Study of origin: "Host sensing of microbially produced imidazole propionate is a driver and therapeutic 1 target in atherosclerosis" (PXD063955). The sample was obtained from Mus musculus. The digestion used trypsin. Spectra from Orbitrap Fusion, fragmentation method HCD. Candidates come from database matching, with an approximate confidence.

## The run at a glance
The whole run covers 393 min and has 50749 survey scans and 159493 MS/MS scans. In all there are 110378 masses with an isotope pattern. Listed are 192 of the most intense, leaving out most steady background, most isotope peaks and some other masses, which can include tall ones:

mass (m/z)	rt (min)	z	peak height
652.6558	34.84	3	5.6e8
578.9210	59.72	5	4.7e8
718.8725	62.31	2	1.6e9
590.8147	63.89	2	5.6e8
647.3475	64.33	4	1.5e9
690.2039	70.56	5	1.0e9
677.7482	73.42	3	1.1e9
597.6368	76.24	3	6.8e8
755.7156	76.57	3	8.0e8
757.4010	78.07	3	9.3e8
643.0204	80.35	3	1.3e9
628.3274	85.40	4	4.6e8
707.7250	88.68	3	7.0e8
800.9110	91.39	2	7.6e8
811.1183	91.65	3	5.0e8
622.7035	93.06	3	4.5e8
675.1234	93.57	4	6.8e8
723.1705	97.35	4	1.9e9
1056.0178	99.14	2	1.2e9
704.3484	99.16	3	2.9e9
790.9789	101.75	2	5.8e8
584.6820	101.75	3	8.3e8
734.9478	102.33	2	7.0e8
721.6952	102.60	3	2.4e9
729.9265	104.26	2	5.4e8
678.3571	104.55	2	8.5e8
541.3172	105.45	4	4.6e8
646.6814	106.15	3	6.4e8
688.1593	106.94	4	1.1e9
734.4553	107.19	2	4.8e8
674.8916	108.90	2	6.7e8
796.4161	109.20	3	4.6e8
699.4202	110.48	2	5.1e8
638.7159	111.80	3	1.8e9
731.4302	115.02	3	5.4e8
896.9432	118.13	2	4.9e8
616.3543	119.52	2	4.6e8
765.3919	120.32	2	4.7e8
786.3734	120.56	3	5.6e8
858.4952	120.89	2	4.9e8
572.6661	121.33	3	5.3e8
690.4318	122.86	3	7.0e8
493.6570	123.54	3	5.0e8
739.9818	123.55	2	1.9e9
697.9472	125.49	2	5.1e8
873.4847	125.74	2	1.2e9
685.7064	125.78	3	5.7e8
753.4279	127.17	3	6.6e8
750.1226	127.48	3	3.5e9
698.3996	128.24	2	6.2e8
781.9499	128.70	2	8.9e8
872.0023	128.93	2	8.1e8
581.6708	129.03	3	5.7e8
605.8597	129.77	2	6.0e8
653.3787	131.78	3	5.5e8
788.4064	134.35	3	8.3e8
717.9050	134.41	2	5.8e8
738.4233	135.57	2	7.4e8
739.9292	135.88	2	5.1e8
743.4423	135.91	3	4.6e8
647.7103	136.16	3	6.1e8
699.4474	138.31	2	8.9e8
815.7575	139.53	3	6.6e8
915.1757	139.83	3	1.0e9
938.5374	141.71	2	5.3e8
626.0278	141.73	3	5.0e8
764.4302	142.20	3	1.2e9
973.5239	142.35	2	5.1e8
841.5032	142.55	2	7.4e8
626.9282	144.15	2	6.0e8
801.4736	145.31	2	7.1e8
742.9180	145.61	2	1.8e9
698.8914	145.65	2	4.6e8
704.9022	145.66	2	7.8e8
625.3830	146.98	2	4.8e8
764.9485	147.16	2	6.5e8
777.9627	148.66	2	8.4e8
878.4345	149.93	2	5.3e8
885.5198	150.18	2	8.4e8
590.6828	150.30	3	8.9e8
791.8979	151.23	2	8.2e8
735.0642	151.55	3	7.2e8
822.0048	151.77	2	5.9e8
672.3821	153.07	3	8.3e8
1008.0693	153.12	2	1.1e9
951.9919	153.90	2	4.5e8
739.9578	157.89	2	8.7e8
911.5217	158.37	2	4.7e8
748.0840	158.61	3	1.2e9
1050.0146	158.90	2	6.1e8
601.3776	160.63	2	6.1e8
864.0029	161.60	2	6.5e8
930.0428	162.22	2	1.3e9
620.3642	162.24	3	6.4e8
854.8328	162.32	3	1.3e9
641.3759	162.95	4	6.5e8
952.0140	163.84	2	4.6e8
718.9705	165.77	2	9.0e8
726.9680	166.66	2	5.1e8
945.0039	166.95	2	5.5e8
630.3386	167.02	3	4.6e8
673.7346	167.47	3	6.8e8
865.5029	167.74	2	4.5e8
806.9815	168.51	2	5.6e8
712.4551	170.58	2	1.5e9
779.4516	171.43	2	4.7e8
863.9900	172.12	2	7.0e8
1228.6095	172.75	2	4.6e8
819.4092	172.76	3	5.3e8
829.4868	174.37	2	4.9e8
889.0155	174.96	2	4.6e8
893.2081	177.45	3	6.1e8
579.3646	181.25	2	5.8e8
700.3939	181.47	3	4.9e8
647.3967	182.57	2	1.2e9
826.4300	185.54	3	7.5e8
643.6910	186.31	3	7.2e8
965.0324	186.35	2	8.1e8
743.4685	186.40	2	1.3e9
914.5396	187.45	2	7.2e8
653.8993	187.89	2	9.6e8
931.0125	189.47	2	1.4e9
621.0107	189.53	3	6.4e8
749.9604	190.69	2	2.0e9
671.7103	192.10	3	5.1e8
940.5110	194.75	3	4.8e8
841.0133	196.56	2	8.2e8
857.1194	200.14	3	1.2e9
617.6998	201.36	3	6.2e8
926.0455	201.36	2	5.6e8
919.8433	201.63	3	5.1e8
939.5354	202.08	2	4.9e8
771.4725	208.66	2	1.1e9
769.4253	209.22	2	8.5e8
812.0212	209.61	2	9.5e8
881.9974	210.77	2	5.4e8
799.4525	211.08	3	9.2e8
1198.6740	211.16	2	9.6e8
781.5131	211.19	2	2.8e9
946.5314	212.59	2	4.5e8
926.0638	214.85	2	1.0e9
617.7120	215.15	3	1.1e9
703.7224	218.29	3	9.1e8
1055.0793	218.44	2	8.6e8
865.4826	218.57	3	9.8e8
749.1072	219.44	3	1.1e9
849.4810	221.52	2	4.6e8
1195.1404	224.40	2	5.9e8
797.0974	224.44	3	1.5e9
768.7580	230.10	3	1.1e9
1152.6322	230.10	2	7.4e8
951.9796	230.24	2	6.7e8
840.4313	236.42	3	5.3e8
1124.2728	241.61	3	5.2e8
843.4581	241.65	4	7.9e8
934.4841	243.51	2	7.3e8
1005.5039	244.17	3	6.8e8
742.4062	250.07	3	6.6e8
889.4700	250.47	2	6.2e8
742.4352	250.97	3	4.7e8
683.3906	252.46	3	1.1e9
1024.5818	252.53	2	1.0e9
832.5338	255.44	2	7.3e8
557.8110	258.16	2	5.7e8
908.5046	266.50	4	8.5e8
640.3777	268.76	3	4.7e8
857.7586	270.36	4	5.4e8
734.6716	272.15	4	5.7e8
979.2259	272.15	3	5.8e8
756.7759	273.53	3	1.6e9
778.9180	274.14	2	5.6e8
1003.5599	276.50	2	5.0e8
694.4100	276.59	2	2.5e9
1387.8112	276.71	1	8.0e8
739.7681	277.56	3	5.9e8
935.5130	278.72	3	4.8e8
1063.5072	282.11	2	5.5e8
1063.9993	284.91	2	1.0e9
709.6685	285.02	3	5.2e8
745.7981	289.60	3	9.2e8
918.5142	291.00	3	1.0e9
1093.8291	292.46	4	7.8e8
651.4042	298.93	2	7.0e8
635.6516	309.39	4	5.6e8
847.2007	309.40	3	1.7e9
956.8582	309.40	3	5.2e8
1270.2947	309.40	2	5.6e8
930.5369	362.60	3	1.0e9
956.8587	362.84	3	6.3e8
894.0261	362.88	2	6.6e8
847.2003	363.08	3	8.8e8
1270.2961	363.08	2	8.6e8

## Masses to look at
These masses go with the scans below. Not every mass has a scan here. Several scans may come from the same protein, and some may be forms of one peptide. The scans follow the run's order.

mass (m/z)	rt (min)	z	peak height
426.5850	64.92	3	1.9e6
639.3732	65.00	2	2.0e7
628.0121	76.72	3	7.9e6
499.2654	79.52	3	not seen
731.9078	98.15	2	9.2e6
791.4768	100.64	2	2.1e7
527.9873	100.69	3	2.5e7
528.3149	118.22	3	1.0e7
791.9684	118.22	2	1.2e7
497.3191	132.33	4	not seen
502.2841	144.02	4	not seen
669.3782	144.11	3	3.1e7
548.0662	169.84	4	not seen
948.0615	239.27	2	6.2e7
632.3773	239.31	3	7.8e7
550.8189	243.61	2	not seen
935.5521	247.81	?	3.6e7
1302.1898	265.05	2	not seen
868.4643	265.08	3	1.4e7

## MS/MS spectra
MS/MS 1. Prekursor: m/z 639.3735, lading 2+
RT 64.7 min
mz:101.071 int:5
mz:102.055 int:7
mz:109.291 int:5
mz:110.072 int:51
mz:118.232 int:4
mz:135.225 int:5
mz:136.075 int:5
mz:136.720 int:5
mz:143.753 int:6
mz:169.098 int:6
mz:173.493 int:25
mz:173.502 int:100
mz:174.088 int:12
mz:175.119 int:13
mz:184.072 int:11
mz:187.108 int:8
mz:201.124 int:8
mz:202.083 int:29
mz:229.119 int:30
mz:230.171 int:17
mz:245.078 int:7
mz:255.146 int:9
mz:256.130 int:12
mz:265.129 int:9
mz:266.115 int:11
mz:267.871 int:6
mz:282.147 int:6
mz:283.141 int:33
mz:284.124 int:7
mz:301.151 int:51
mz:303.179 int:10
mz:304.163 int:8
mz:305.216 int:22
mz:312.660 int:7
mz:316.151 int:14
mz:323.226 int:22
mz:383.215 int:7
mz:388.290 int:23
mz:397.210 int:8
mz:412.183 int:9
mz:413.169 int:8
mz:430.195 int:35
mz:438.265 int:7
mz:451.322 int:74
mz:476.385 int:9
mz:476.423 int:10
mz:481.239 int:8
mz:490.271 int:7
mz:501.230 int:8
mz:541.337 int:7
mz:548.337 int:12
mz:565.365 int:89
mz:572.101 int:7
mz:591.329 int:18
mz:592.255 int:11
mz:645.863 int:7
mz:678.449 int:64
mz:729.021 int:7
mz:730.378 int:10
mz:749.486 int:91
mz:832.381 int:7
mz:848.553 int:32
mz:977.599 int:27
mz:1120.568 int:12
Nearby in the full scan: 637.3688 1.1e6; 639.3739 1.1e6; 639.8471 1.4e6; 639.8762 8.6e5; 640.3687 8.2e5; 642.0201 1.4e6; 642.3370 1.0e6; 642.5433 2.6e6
Identified fragments: 451.322 (y1+), 565.365 (y2+), 678.449 (y3+), 749.486 (y4+), 848.553 (y5+), 977.599 (y6+), 202.083 (b2+), 301.151 (b3+), 430.195 (b4+), 548.337 (y2-NH3+), 184.072 (b2-H2O+), 283.141 (b3-H2O+), 284.124 (b3-NH3+), 412.183 (b4-H2O+), 413.169 (b4-NH3+), 174.088 (a2+), 169.098 (int(SV-H2O)), 187.108 (int(SV)), 201.124 (int(VE-CO)), 229.119 (int(VE)), 316.151 (int(SVE)), 102.055 (immonium E), 305.216 (tag ion)
Assignment: NSVEVALNK[TMTpro] - 0.99

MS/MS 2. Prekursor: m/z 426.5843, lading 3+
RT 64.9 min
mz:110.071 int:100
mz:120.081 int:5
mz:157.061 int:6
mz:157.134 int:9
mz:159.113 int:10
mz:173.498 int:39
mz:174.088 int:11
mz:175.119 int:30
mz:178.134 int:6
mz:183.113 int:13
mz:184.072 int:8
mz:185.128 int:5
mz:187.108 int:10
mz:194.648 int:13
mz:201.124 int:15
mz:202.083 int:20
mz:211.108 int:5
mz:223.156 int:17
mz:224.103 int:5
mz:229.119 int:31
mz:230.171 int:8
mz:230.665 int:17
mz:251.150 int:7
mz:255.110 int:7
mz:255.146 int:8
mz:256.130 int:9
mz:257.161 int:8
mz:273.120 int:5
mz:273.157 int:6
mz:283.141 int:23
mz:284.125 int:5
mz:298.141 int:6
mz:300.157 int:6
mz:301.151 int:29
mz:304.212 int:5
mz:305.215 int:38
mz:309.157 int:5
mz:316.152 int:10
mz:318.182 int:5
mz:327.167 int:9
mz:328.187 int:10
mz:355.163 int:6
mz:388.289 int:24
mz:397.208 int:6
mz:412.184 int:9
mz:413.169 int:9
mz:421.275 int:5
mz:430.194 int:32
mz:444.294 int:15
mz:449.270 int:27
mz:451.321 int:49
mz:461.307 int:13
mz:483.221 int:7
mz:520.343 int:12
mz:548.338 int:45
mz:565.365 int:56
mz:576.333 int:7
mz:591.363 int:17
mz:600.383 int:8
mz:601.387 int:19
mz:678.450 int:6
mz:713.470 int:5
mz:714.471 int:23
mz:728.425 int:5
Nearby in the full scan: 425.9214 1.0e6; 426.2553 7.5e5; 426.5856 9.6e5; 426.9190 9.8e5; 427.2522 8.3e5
The same neutral mass as scan 1, at another charge and at about the same time. Recurring here: scan 1's b2+, b3+, b4+, y1+, y2+ and y3+.
Identified fragments: 451.321 (y1+), 565.365 (y2+), 678.450 (y3+), 202.083 (b2+), 301.151 (b3+), 430.194 (b4+), 548.338 (y2-NH3+), 184.072 (b2-H2O+), 283.141 (b3-H2O+), 284.125 (b3-NH3+), 412.184 (b4-H2O+), 413.169 (b4-NH3+), 174.088 (a2+), 273.157 (a3+), 298.141 (int(SVE-H2O)), 300.157 (int(EVA)), 316.152 (int(SVE)), 328.187 (int(VEV)), 305.215 (tag ion)
Assignment: NSVEVALNK[TMTpro] - 0.99

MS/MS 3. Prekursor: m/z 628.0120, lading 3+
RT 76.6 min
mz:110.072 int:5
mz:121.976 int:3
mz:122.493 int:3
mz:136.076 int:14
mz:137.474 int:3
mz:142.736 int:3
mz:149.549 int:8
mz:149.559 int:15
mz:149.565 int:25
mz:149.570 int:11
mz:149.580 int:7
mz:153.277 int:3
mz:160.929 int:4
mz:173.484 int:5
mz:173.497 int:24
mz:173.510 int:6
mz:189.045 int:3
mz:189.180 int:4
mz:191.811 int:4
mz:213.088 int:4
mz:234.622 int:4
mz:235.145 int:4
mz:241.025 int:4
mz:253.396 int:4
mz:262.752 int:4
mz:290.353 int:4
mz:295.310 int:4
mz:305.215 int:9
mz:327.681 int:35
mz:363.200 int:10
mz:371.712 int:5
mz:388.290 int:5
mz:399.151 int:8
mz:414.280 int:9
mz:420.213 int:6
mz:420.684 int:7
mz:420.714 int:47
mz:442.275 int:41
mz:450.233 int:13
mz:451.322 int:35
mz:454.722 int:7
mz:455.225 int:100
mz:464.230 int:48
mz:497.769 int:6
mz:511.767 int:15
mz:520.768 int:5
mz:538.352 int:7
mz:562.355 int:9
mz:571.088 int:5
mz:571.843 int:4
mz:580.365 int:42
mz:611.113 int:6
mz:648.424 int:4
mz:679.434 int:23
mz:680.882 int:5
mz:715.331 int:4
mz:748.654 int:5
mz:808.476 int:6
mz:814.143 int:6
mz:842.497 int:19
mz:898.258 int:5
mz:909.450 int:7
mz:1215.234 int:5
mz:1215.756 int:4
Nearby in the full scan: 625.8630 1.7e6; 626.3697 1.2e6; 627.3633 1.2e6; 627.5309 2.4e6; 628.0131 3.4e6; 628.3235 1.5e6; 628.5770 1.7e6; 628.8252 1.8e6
Identified fragments: 451.322 (y1+), 580.365 (y2+), 679.434 (y3+), 842.497 (y4+), 442.275 (b1+), 327.681 (b3++), 363.200 (b4++), 420.714 (b5++), 464.230 (b6++), 520.768 (b7++), 562.355 (y2-H2O+), 909.450 (b6-H2O+), 455.225 (b6-H2O++), 511.767 (b7-H2O++), 414.280 (a1+), 213.088 (int(PD)), 399.151 (int(PDAD)), 110.072 (immonium H), 136.076 (immonium Y), 305.215 (tag ion)
Assignment: [TMTpro]-HPDADSLYVEK[TMTpro] - 0.99

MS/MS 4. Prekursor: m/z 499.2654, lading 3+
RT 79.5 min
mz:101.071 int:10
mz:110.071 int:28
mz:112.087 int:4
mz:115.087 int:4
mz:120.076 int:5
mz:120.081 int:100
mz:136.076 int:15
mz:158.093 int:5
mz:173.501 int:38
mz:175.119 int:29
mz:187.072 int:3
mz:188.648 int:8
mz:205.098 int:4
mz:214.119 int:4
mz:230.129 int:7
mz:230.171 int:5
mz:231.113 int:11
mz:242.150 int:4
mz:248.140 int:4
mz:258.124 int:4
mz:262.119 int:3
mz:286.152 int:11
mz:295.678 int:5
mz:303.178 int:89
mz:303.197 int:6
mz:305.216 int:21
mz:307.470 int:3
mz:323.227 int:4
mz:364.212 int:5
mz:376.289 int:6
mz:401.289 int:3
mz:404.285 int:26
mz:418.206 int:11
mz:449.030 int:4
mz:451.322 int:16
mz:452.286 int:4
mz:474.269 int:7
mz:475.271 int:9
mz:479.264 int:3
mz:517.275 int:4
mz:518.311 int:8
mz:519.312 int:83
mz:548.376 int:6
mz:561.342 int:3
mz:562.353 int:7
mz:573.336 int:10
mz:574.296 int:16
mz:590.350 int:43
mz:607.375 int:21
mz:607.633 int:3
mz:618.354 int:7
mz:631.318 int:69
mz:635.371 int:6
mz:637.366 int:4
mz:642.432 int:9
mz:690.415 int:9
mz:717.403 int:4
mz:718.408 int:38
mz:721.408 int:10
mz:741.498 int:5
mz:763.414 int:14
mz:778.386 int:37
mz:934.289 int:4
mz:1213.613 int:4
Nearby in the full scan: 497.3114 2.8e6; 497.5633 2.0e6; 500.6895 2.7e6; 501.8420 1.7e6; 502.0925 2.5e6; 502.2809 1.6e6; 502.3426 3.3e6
Identified fragments: 175.119 (y1+), 303.178 (y2+), 418.206 (y3+), 517.275 (y4+), 574.296 (y5+), 631.318 (y6+), 778.386 (y7+), 404.285 (b1+), 519.312 (b2+), 590.350 (b3+), 718.408 (b4+), 158.093 (y1-NH3+), 286.152 (y2-NH3+), 376.289 (a1+), 562.353 (a3+), 690.415 (a4+), 187.072 (int(DA)), 205.098 (int(FG)), 214.119 (int(GGV)), 262.119 (int(FGG)), 101.071 (immonium Q), 112.087 (immonium R-NH3), 120.081 (immonium F), 305.216 (tag ion)
Assignment: [TMTpro]-VDAQFGGVDQR - 0.99

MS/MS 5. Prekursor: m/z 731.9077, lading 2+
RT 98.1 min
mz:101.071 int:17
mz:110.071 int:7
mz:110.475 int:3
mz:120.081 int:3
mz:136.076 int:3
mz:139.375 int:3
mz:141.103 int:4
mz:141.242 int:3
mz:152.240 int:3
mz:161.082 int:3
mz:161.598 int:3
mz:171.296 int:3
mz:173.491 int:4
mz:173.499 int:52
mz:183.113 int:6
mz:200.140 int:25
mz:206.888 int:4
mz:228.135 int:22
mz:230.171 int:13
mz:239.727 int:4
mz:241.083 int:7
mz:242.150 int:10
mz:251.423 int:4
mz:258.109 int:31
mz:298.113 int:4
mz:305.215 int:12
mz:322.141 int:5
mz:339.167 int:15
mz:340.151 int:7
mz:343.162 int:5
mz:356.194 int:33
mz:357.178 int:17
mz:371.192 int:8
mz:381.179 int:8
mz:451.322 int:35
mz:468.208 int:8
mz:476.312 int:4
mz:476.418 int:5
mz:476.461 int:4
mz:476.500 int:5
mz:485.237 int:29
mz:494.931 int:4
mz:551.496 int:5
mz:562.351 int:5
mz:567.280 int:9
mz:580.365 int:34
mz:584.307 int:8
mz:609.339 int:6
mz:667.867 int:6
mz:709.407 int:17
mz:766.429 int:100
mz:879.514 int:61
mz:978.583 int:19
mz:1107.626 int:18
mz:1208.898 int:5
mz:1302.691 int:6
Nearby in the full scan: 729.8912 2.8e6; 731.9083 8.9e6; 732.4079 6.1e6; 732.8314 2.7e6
Identified fragments: 451.322 (y1+), 580.365 (y2+), 709.407 (y3+), 766.429 (y4+), 879.514 (y5+), 978.583 (y6+), 1107.626 (y7+), 228.135 (b2+), 356.194 (b3+), 485.237 (b4+), 584.307 (b5+), 562.351 (y2-H2O+), 609.339 (y8-H2O++), 339.167 (b3-NH3+), 468.208 (b4-NH3+), 567.280 (b5-NH3+), 200.140 (a2+), 242.150 (int(LQ)), 258.109 (int(QE)), 357.178 (int(QEV)), 371.192 (int(LQE)), 101.071 (immonium Q), 305.215 (tag ion)
Assignment: NLQEVLGEEK[TMTpro] - 0.99

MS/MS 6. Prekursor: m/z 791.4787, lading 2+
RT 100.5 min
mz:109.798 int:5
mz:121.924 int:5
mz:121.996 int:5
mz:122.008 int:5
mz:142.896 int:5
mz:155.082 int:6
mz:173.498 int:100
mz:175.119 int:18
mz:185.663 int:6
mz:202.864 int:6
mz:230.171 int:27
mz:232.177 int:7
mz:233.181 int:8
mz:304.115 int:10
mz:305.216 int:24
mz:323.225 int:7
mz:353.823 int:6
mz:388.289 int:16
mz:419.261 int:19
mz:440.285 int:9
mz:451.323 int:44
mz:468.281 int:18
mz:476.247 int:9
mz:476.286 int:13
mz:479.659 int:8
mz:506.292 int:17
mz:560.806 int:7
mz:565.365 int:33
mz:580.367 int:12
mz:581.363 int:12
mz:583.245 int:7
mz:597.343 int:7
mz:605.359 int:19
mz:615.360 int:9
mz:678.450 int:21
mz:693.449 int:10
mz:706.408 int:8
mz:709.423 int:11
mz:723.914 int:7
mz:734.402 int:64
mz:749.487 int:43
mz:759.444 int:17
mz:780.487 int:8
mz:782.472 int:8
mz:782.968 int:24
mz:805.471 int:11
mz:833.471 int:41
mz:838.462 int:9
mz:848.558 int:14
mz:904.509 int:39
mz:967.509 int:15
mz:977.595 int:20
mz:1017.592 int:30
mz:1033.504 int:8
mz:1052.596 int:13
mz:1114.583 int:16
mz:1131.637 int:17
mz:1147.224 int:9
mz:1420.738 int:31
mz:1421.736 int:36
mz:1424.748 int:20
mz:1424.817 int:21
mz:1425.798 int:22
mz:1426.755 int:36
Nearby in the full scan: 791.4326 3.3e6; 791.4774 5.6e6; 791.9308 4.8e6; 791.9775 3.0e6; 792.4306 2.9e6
Against scan 1, the neutral mass is about 304.21 Da heavier. The peaks in common include scan 1's y1+, y2+, y3+, y4+, y5+ and y6+. Moved by the same mass: scan 1's b2+ to 506.292, b3+ to 605.359, b4+ to 734.402.
Identified fragments: 451.323 (y1+), 565.365 (y2+), 678.450 (y3+), 749.487 (y4+), 848.558 (y5+), 977.595 (y6+), 419.261 (b1+), 506.292 (b2+), 605.359 (b3+), 734.402 (b4+), 833.471 (b5+), 904.509 (b6+), 1017.592 (b7+), 1131.637 (b8+), 706.408 (a4+), 782.472 (precursor-H2O++), 782.968 (precursor-NH3++), 305.216 (tag ion)
Assignment: [TMTpro]-NSVEVALNK[TMTpro] - 0.99

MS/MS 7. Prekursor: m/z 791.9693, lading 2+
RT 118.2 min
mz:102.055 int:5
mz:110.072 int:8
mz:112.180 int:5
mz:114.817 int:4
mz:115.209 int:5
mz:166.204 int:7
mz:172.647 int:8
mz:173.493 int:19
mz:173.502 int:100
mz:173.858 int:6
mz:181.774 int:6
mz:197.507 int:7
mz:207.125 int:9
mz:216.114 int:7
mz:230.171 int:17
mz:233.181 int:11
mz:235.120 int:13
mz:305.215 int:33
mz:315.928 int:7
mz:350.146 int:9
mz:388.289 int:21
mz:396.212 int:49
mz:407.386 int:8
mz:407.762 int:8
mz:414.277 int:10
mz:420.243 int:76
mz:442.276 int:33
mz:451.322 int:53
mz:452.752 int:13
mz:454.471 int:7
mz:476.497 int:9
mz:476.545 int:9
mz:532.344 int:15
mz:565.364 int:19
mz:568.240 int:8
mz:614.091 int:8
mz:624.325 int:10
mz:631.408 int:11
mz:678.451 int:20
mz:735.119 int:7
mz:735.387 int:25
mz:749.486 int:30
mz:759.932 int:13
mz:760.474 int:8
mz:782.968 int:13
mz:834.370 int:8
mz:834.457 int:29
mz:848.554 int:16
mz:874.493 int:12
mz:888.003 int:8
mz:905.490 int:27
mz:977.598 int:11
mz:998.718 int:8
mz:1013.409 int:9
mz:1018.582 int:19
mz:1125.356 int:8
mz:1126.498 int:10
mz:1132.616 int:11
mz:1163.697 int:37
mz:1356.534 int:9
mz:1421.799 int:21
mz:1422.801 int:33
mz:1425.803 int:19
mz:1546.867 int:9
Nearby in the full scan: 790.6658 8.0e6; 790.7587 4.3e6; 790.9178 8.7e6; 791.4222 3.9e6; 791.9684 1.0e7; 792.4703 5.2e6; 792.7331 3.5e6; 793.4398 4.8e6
Relative to scan 6, this peptide measures about 0.98 Da heavier. The peaks in common include scan 6's y1+, y2+, y3+, y4+, y5+ and y6+. Shifted by that mass: scan 6's b1+ to 420.243, b4+ to 735.387, b5+ to 834.457, b6+ to 905.490, b7+ to 1018.582.
Identified fragments: 451.322 (y1+), 565.364 (y2+), 678.451 (y3+), 749.486 (y4+), 848.554 (y5+), 977.598 (y6+), 1163.697 (y8+), 420.243 (b1+), 735.387 (b4+), 834.457 (b5+), 905.490 (b6+), 1018.582 (b7+), 1132.616 (b8+), 782.968 (precursor-H2O++), 102.055 (immonium E), 305.215 (tag ion)
Assignment: [TMTpro]-N[Deamidated]SVEVALNK[TMTpro] - 0.99

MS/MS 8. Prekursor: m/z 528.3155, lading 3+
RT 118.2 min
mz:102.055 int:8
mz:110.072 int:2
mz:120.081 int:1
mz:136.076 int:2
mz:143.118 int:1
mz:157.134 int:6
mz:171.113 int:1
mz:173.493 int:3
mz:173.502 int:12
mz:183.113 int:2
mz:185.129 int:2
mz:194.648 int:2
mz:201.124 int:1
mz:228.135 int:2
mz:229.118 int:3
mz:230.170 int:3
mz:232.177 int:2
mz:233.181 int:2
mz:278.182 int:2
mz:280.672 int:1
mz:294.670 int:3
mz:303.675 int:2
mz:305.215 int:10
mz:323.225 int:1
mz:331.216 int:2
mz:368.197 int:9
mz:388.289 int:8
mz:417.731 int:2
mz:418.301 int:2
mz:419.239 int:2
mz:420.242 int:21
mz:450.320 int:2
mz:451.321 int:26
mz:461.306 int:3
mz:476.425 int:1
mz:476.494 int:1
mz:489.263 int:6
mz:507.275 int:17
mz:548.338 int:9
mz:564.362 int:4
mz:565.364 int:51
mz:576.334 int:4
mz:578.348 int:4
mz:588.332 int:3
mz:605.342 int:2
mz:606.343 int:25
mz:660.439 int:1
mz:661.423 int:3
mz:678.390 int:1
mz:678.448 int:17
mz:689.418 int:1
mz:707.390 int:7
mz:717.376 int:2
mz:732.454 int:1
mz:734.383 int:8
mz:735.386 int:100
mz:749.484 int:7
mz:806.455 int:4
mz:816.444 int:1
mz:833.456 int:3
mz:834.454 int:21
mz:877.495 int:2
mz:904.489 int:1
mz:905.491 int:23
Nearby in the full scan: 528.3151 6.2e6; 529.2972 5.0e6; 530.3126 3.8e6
Same neutral mass as scan 7, at another charge and at about the same time. The peaks in common include that scan's b1+, b4+, b5+, b6+, y1+, y2+, y3+ and y4+.
Identified fragments: 451.321 (y1+), 565.364 (y2+), 678.448 (y3+), 749.484 (y4+), 420.242 (b1+), 507.275 (b2+), 606.343 (b3+), 735.386 (b4+), 834.454 (b5+), 905.491 (b6+), 548.338 (y2-NH3+), 660.439 (y3-H2O+), 661.423 (y3-NH3+), 331.216 (y3-NH3++), 732.454 (y4-NH3+), 489.263 (b2-H2O+), 588.332 (b3-H2O+), 717.376 (b4-H2O+), 816.444 (b5-H2O+), 578.348 (a3+), 707.390 (a4+), 806.455 (a5+), 877.495 (a6+), 143.118 (int(VA-CO)), 157.134 (int(AL-CO)), 171.113 (int(VA)), 185.129 (int(AL)), 201.124 (int(VE-CO)), 228.135 (int(LN)), 229.118 (int(VE)), 102.055 (immonium E), 305.215 (tag ion)
Assignment: [TMTpro]-N[Deamidated]SVEVALNK[TMTpro] - 0.99

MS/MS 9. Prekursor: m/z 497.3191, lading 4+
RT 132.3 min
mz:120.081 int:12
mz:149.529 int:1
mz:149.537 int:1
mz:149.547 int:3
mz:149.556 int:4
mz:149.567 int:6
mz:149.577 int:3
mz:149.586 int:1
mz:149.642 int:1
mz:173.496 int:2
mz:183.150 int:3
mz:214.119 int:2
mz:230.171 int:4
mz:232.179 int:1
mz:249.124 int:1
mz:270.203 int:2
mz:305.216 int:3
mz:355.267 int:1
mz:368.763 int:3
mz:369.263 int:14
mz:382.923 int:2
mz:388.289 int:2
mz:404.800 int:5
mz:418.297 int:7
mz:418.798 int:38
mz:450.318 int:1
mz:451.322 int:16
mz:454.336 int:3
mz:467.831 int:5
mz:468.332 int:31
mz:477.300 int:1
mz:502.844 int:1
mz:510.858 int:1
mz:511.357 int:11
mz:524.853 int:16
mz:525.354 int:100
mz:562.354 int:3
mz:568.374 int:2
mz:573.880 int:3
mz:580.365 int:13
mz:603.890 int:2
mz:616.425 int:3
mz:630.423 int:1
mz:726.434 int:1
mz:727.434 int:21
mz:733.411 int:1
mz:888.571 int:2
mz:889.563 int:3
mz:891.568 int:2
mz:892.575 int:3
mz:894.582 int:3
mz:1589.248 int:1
Identified fragments: 451.322 (y1+), 580.365 (y2+), 727.434 (y3+), 369.263 (b1++), 418.798 (b2++), 468.332 (b3++), 525.354 (b4++), 573.880 (b5++), 630.423 (b6++), 562.354 (y2-H2O+), 214.119 (int(VN)), 120.081 (immonium F), 305.216 (tag ion)
Assignment: [TMTpro]-K[TMTpro]VVNPLFEK[TMTpro] - 0.99

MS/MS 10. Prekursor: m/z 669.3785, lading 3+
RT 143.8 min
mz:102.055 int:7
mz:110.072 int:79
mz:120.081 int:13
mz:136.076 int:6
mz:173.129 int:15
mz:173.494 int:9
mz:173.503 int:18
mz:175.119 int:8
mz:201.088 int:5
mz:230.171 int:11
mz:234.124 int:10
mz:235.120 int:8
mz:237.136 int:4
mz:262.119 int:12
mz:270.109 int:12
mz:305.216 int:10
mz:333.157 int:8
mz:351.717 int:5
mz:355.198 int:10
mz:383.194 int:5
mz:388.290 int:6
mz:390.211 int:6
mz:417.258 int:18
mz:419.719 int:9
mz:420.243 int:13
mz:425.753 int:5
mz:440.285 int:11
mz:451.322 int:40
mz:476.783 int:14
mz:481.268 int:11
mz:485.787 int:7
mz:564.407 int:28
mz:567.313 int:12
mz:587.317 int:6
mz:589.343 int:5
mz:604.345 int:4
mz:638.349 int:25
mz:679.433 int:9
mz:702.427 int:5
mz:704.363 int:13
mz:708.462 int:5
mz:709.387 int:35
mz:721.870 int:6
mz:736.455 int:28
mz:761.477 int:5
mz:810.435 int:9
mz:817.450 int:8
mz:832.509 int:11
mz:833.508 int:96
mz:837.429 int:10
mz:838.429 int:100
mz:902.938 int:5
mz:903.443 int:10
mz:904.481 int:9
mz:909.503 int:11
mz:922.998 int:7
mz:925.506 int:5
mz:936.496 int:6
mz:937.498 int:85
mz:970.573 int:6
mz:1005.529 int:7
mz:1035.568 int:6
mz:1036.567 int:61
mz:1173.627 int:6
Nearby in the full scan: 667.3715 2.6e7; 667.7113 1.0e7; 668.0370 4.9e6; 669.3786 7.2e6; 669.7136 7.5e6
Identified fragments: 451.322 (y1+), 564.407 (y2+), 679.433 (y3+), 736.455 (y4+), 833.508 (y5+), 417.258 (y5++), 970.573 (y6+), 485.787 (y6++), 420.243 (b1+), 567.313 (b2+), 638.349 (b3+), 709.387 (b4+), 838.429 (b5+), 937.498 (b6+), 1036.567 (b7+), 1173.627 (b8+), 587.317 (b8++), 721.870 (b11++), 476.783 (y6-H2O++), 810.435 (a5+), 909.503 (a6+), 201.088 (int(AE)), 235.120 (int(HP)), 237.136 (int(VH)), 270.109 (int(PGD)), 383.194 (int(PGDL)), 102.055 (immonium E), 110.072 (immonium H), 120.081 (immonium F), 305.216 (tag ion)
Assignment: [TMTpro]-DFAAEVVHPGDLK[TMTpro] - 0.99

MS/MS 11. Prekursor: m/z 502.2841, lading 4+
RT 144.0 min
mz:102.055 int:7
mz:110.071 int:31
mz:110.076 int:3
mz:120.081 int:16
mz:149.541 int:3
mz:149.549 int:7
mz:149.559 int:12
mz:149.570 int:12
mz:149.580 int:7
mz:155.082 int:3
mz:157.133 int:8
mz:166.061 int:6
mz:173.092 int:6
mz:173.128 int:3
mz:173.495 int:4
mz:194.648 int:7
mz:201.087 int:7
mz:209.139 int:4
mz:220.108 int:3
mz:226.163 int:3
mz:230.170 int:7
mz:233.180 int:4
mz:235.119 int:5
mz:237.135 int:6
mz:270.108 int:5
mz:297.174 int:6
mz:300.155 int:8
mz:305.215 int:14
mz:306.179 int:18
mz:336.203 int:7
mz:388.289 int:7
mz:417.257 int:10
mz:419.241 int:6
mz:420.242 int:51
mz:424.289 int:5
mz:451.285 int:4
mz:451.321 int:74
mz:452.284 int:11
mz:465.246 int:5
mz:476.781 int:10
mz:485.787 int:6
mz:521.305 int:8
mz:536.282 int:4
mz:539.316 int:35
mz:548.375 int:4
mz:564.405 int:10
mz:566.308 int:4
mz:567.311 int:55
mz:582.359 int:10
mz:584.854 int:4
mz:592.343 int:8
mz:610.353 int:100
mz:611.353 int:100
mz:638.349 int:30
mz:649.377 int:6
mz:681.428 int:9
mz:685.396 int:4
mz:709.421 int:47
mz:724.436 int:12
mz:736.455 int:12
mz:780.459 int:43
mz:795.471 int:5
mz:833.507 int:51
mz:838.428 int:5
Same neutral mass as scan 10, at another charge and at about the same time. The peaks in common include scan 10's b3+, b5+, y1+, y2+, y4+, y5+, y5++ and y6++.
Identified fragments: 451.321 (y1+), 226.163 (y1++), 564.405 (y2+), 736.455 (y4+), 833.507 (y5+), 417.257 (y5++), 485.787 (y6++), 584.854 (y8++), 649.377 (y9++), 420.242 (b1+), 567.311 (b2+), 638.349 (b3+), 838.428 (b5+), 476.781 (y6-H2O++), 539.316 (a2+), 610.353 (a3+), 155.082 (int(PG)), 173.092 (int(AE-CO)), 201.087 (int(AE)), 209.139 (int(VH-CO)), 235.119 (int(HP)), 237.135 (int(VH)), 270.108 (int(PGD)), 300.155 (int(AEV)), 336.203 (int(VVH)), 465.246 (int(EVVH)), 102.055 (immonium E), 110.071 (immonium H), 120.081 (immonium F), 305.215 (tag ion)
Assignment: [TMTpro]-DFAAEVVHPGDLK[TMTpro] - 0.99
Further peaks fit a co-eluting peptide: [TMTpro]-FSAVALC[Carbamidomethyl]K[TMTpro] (3+), giving 611.353 (y2+), 709.421 (b4+), 724.436 (y3+), 780.459 (b5+), 795.471 (y4+)

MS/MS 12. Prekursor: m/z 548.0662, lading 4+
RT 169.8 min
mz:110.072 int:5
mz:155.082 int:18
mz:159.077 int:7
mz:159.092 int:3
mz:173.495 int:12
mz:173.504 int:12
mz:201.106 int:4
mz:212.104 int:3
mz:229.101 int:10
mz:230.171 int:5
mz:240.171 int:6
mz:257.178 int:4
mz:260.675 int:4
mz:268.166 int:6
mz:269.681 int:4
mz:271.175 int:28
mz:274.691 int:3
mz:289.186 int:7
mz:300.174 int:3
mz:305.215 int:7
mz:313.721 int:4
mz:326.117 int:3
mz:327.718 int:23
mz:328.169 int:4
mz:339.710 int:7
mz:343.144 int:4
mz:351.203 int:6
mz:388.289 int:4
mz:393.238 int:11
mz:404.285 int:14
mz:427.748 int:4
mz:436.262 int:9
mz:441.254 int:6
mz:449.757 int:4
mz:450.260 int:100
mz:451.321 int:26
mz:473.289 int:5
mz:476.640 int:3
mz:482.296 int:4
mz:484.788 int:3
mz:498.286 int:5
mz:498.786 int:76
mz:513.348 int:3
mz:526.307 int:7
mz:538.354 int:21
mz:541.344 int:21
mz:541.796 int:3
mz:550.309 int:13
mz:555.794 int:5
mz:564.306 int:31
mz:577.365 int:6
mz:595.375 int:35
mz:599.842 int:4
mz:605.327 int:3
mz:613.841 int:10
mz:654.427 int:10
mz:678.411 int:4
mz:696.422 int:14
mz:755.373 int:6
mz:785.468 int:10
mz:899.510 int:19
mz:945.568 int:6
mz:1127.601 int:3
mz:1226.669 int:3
Identified fragments: 451.321 (y1+), 538.354 (y2+), 269.681 (y2++), 595.375 (y3+), 696.422 (y4+), 482.296 (y7++), 404.285 (b1+), 541.344 (b2+), 271.175 (b2++), 654.427 (b3+), 327.718 (b3++), 785.468 (b4+), 393.238 (b4++), 899.510 (b5+), 450.260 (b5++), 498.786 (b6++), 1127.601 (b7+), 564.306 (b7++), 1226.669 (b8+), 613.841 (b8++), 260.675 (y2-H2O++), 577.365 (y3-H2O+), 289.186 (y3-H2O++), 678.411 (y4-H2O+), 339.710 (y4-H2O++), 945.568 (y7-H2O+), 473.289 (y7-H2O++), 441.254 (b5-H2O++), 555.794 (b7-NH3++), 605.327 (b8-NH3++), 513.348 (a2+), 155.082 (int(PG)), 159.077 (int(TG)), 201.106 (int(PM-CO)), 212.104 (int(NP)), 229.101 (int(PM)), 268.166 (int(PGL)), 328.169 (int(PMV)), 343.144 (int(MNP)), 110.072 (immonium H), 305.215 (tag ion)
Assignment: [TMTpro]-VHLMNPMVPGLTGSK[TMTpro] - 0.99

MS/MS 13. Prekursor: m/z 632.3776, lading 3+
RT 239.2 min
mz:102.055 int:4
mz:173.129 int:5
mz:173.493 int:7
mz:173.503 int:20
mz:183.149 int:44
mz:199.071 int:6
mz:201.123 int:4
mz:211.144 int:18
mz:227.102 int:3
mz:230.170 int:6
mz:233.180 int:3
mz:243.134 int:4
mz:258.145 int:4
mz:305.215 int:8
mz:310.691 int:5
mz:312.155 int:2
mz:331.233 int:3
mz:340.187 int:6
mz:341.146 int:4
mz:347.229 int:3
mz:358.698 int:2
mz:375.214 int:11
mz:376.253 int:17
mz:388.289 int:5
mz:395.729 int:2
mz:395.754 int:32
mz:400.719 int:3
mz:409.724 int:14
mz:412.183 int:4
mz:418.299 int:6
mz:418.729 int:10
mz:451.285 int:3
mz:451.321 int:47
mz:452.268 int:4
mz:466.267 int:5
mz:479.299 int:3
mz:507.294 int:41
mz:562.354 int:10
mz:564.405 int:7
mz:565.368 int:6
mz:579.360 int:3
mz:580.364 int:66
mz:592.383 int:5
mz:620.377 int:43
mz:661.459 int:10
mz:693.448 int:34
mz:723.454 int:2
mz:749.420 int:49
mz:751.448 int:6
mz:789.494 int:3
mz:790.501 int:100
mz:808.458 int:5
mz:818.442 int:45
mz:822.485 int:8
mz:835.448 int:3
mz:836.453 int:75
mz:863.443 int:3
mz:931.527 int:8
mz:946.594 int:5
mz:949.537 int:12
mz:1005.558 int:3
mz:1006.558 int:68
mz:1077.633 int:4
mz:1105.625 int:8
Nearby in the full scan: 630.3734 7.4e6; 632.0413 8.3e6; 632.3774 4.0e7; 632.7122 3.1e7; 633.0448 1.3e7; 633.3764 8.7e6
Identified fragments: 451.321 (y1+), 580.364 (y2+), 693.448 (y3+), 347.229 (y3++), 790.501 (y4+), 395.754 (y4++), 946.594 (y6+), 376.253 (b1+), 507.294 (b2+), 620.377 (b3+), 749.420 (b4+), 836.453 (b5+), 949.537 (b6+), 1006.558 (b7+), 1105.625 (b8+), 562.354 (y2-H2O+), 818.442 (b5-H2O+), 931.527 (b6-H2O+), 479.299 (a2+), 592.383 (a3+), 808.458 (a5+), 1077.633 (a8+), 173.129 (int(SI-CO)), 183.149 (int(PL-CO)), 201.123 (int(SI)), 211.144 (int(PL)), 243.134 (int(LE)), 258.145 (int(SIG)), 340.187 (int(PLE)), 102.055 (immonium E), 305.215 (tag ion)
Assignment: [TMTpro]-AMLESIGVPLEK[TMTpro] - 0.99

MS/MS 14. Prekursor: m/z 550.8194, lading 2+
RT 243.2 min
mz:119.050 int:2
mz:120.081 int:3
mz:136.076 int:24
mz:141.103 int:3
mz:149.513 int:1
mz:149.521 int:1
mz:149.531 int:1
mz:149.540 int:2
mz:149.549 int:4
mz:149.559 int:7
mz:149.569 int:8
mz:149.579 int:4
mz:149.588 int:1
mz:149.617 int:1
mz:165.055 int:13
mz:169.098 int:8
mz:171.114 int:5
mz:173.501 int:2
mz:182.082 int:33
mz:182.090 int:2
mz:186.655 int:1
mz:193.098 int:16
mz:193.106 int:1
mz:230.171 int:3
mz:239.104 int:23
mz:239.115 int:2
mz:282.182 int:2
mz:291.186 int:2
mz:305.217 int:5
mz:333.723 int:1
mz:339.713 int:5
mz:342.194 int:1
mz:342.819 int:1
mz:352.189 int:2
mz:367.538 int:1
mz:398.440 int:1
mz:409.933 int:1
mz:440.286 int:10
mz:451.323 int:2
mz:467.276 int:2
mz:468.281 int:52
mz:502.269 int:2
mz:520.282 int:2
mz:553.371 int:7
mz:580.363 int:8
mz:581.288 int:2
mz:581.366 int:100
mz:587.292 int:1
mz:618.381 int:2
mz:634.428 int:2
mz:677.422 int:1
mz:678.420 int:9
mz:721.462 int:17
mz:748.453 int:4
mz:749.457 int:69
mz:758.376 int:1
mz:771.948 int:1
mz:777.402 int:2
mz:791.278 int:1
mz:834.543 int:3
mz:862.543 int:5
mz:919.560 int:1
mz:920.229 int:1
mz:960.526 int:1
Identified fragments: 182.082 (y1+), 239.104 (y2+), 352.189 (y3+), 520.282 (y5+), 468.281 (b1+), 581.366 (b2+), 678.420 (b3+), 749.457 (b4+), 862.543 (b5+), 919.560 (b6+), 440.286 (a1+), 553.371 (a2+), 721.462 (a4+), 834.543 (a5+), 141.103 (int(PA-CO)), 169.098 (int(PA)), 171.114 (int(LG)), 282.182 (int(LPA)), 136.076 (immonium Y), 305.217 (tag ion)
Assignment: [TMTpro]-YLPALGY - 0.98

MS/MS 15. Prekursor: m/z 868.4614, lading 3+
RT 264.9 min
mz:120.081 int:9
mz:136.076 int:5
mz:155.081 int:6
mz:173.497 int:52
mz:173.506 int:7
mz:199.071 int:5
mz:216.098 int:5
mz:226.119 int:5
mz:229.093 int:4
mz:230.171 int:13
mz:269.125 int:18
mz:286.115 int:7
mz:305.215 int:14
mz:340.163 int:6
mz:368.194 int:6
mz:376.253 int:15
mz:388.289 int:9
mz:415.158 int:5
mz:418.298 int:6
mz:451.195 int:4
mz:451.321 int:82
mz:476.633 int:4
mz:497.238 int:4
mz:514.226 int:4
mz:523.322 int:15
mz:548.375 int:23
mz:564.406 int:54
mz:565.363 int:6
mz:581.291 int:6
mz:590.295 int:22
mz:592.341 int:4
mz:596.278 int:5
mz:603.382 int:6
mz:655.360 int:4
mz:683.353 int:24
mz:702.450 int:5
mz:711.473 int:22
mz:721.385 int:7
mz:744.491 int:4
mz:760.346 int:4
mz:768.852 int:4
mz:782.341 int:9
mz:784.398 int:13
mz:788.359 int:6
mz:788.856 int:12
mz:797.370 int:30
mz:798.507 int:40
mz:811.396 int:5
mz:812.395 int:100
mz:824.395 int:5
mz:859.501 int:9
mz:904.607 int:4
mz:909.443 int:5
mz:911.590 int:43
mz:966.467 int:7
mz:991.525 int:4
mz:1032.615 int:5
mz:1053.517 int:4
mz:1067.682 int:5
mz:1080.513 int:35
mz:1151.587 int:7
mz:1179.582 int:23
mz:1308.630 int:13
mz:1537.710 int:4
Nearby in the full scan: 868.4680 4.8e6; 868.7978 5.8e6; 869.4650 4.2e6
Identified fragments: 451.321 (y1+), 564.406 (y2+), 711.473 (y3+), 798.507 (y4+), 911.590 (y5+), 1067.682 (y7+), 376.253 (b1+), 523.322 (b2+), 683.353 (b3+), 812.395 (b4+), 909.443 (b5+), 966.467 (b6+), 1080.513 (b7+), 1179.582 (b8+), 1308.630 (b9+), 655.360 (a3+), 784.398 (a4+), 1151.587 (a8+), 155.081 (int(PG)), 229.093 (int(NN)), 269.125 (int(PGN)), 286.115 (int(NNG)), 368.194 (int(PGNV)), 415.158 (int(ENNG)), 497.238 (int(PGNVE)), 120.081 (immonium F), 305.215 (tag ion)
Assignment: [TMTpro]-AFC[Carbamidomethyl]EPGNVENNGVLSFIK[TMTpro] - 0.99

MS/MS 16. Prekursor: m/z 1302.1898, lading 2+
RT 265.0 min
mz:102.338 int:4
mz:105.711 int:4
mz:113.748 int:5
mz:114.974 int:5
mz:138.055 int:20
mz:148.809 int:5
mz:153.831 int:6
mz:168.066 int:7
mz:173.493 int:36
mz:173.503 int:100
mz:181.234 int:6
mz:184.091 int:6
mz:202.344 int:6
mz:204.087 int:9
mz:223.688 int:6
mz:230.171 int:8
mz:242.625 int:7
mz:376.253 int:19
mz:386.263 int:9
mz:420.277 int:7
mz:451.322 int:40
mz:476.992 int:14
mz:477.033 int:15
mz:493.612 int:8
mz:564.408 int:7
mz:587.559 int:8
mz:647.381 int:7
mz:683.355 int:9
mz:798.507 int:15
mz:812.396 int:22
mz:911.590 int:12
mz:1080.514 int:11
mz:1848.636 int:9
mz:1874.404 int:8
The same neutral mass as scan 15, in a different charge state and at about the same time. Recurring here: that scan's b1+, b3+, b4+, b7+, y1+, y2+, y4+ and y5+.
Identified fragments: 451.322 (y1+), 564.408 (y2+), 798.507 (y4+), 911.590 (y5+), 376.253 (b1+), 683.355 (b3+), 812.396 (b4+), 1080.514 (b7+)
Assignment: [TMTpro]-AFC[Carbamidomethyl]EPGNVENNGVLSFIK[TMTpro] - 0.90

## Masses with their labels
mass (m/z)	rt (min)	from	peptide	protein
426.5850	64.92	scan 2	NSVEVALNK[TMTpro]	Yars1
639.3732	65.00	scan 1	NSVEVALNK[TMTpro]	Yars1
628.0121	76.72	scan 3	[TMTpro]-HPDADSLYVEK[TMTpro]	Yars1
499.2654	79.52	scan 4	[TMTpro]-VDAQFGGVDQR	Yars1
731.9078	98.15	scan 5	NLQEVLGEEK[TMTpro]	Yars1
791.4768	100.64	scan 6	[TMTpro]-NSVEVALNK[TMTpro]	Yars1
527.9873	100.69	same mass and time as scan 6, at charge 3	[TMTpro]-NSVEVALNK[TMTpro]	Yars1
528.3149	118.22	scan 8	[TMTpro]-N[Deamidated]SVEVALNK[TMTpro]	Yars1
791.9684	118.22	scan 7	[TMTpro]-N[Deamidated]SVEVALNK[TMTpro]	Yars1
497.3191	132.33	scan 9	[TMTpro]-K[TMTpro]VVNPLFEK[TMTpro]	Rpl7a
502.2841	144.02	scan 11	[TMTpro]-DFAAEVVHPGDLK[TMTpro]	Yars1
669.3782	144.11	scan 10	[TMTpro]-DFAAEVVHPGDLK[TMTpro]	Yars1
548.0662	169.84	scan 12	[TMTpro]-VHLMNPMVPGLTGSK[TMTpro]	Yars1
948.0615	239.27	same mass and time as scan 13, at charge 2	[TMTpro]-AMLESIGVPLEK[TMTpro]	Yars1
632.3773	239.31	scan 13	[TMTpro]-AMLESIGVPLEK[TMTpro]	Yars1
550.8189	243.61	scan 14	[TMTpro]-YLPALGY	Yars1
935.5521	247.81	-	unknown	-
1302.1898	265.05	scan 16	[TMTpro]-AFC[Carbamidomethyl]EPGNVENNGVLSFIK[TMTpro]	Yars1
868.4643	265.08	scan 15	[TMTpro]-AFC[Carbamidomethyl]EPGNVENNGVLSFIK[TMTpro]	Yars1

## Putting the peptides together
- Scans 1, 2, 3, 4, 5, 6, 7, 8, 10, 11, 12, 13, 14, 15 and 16: 9 peptides of Tyrosine--tRNA ligase, cytoplasmic (Yars1, Q91WQ3). These scans cover residues 17-26, 103-114, 179-189, 198-204, 208-222, 248-265, 298-319 and 381-391 of its 528 residues.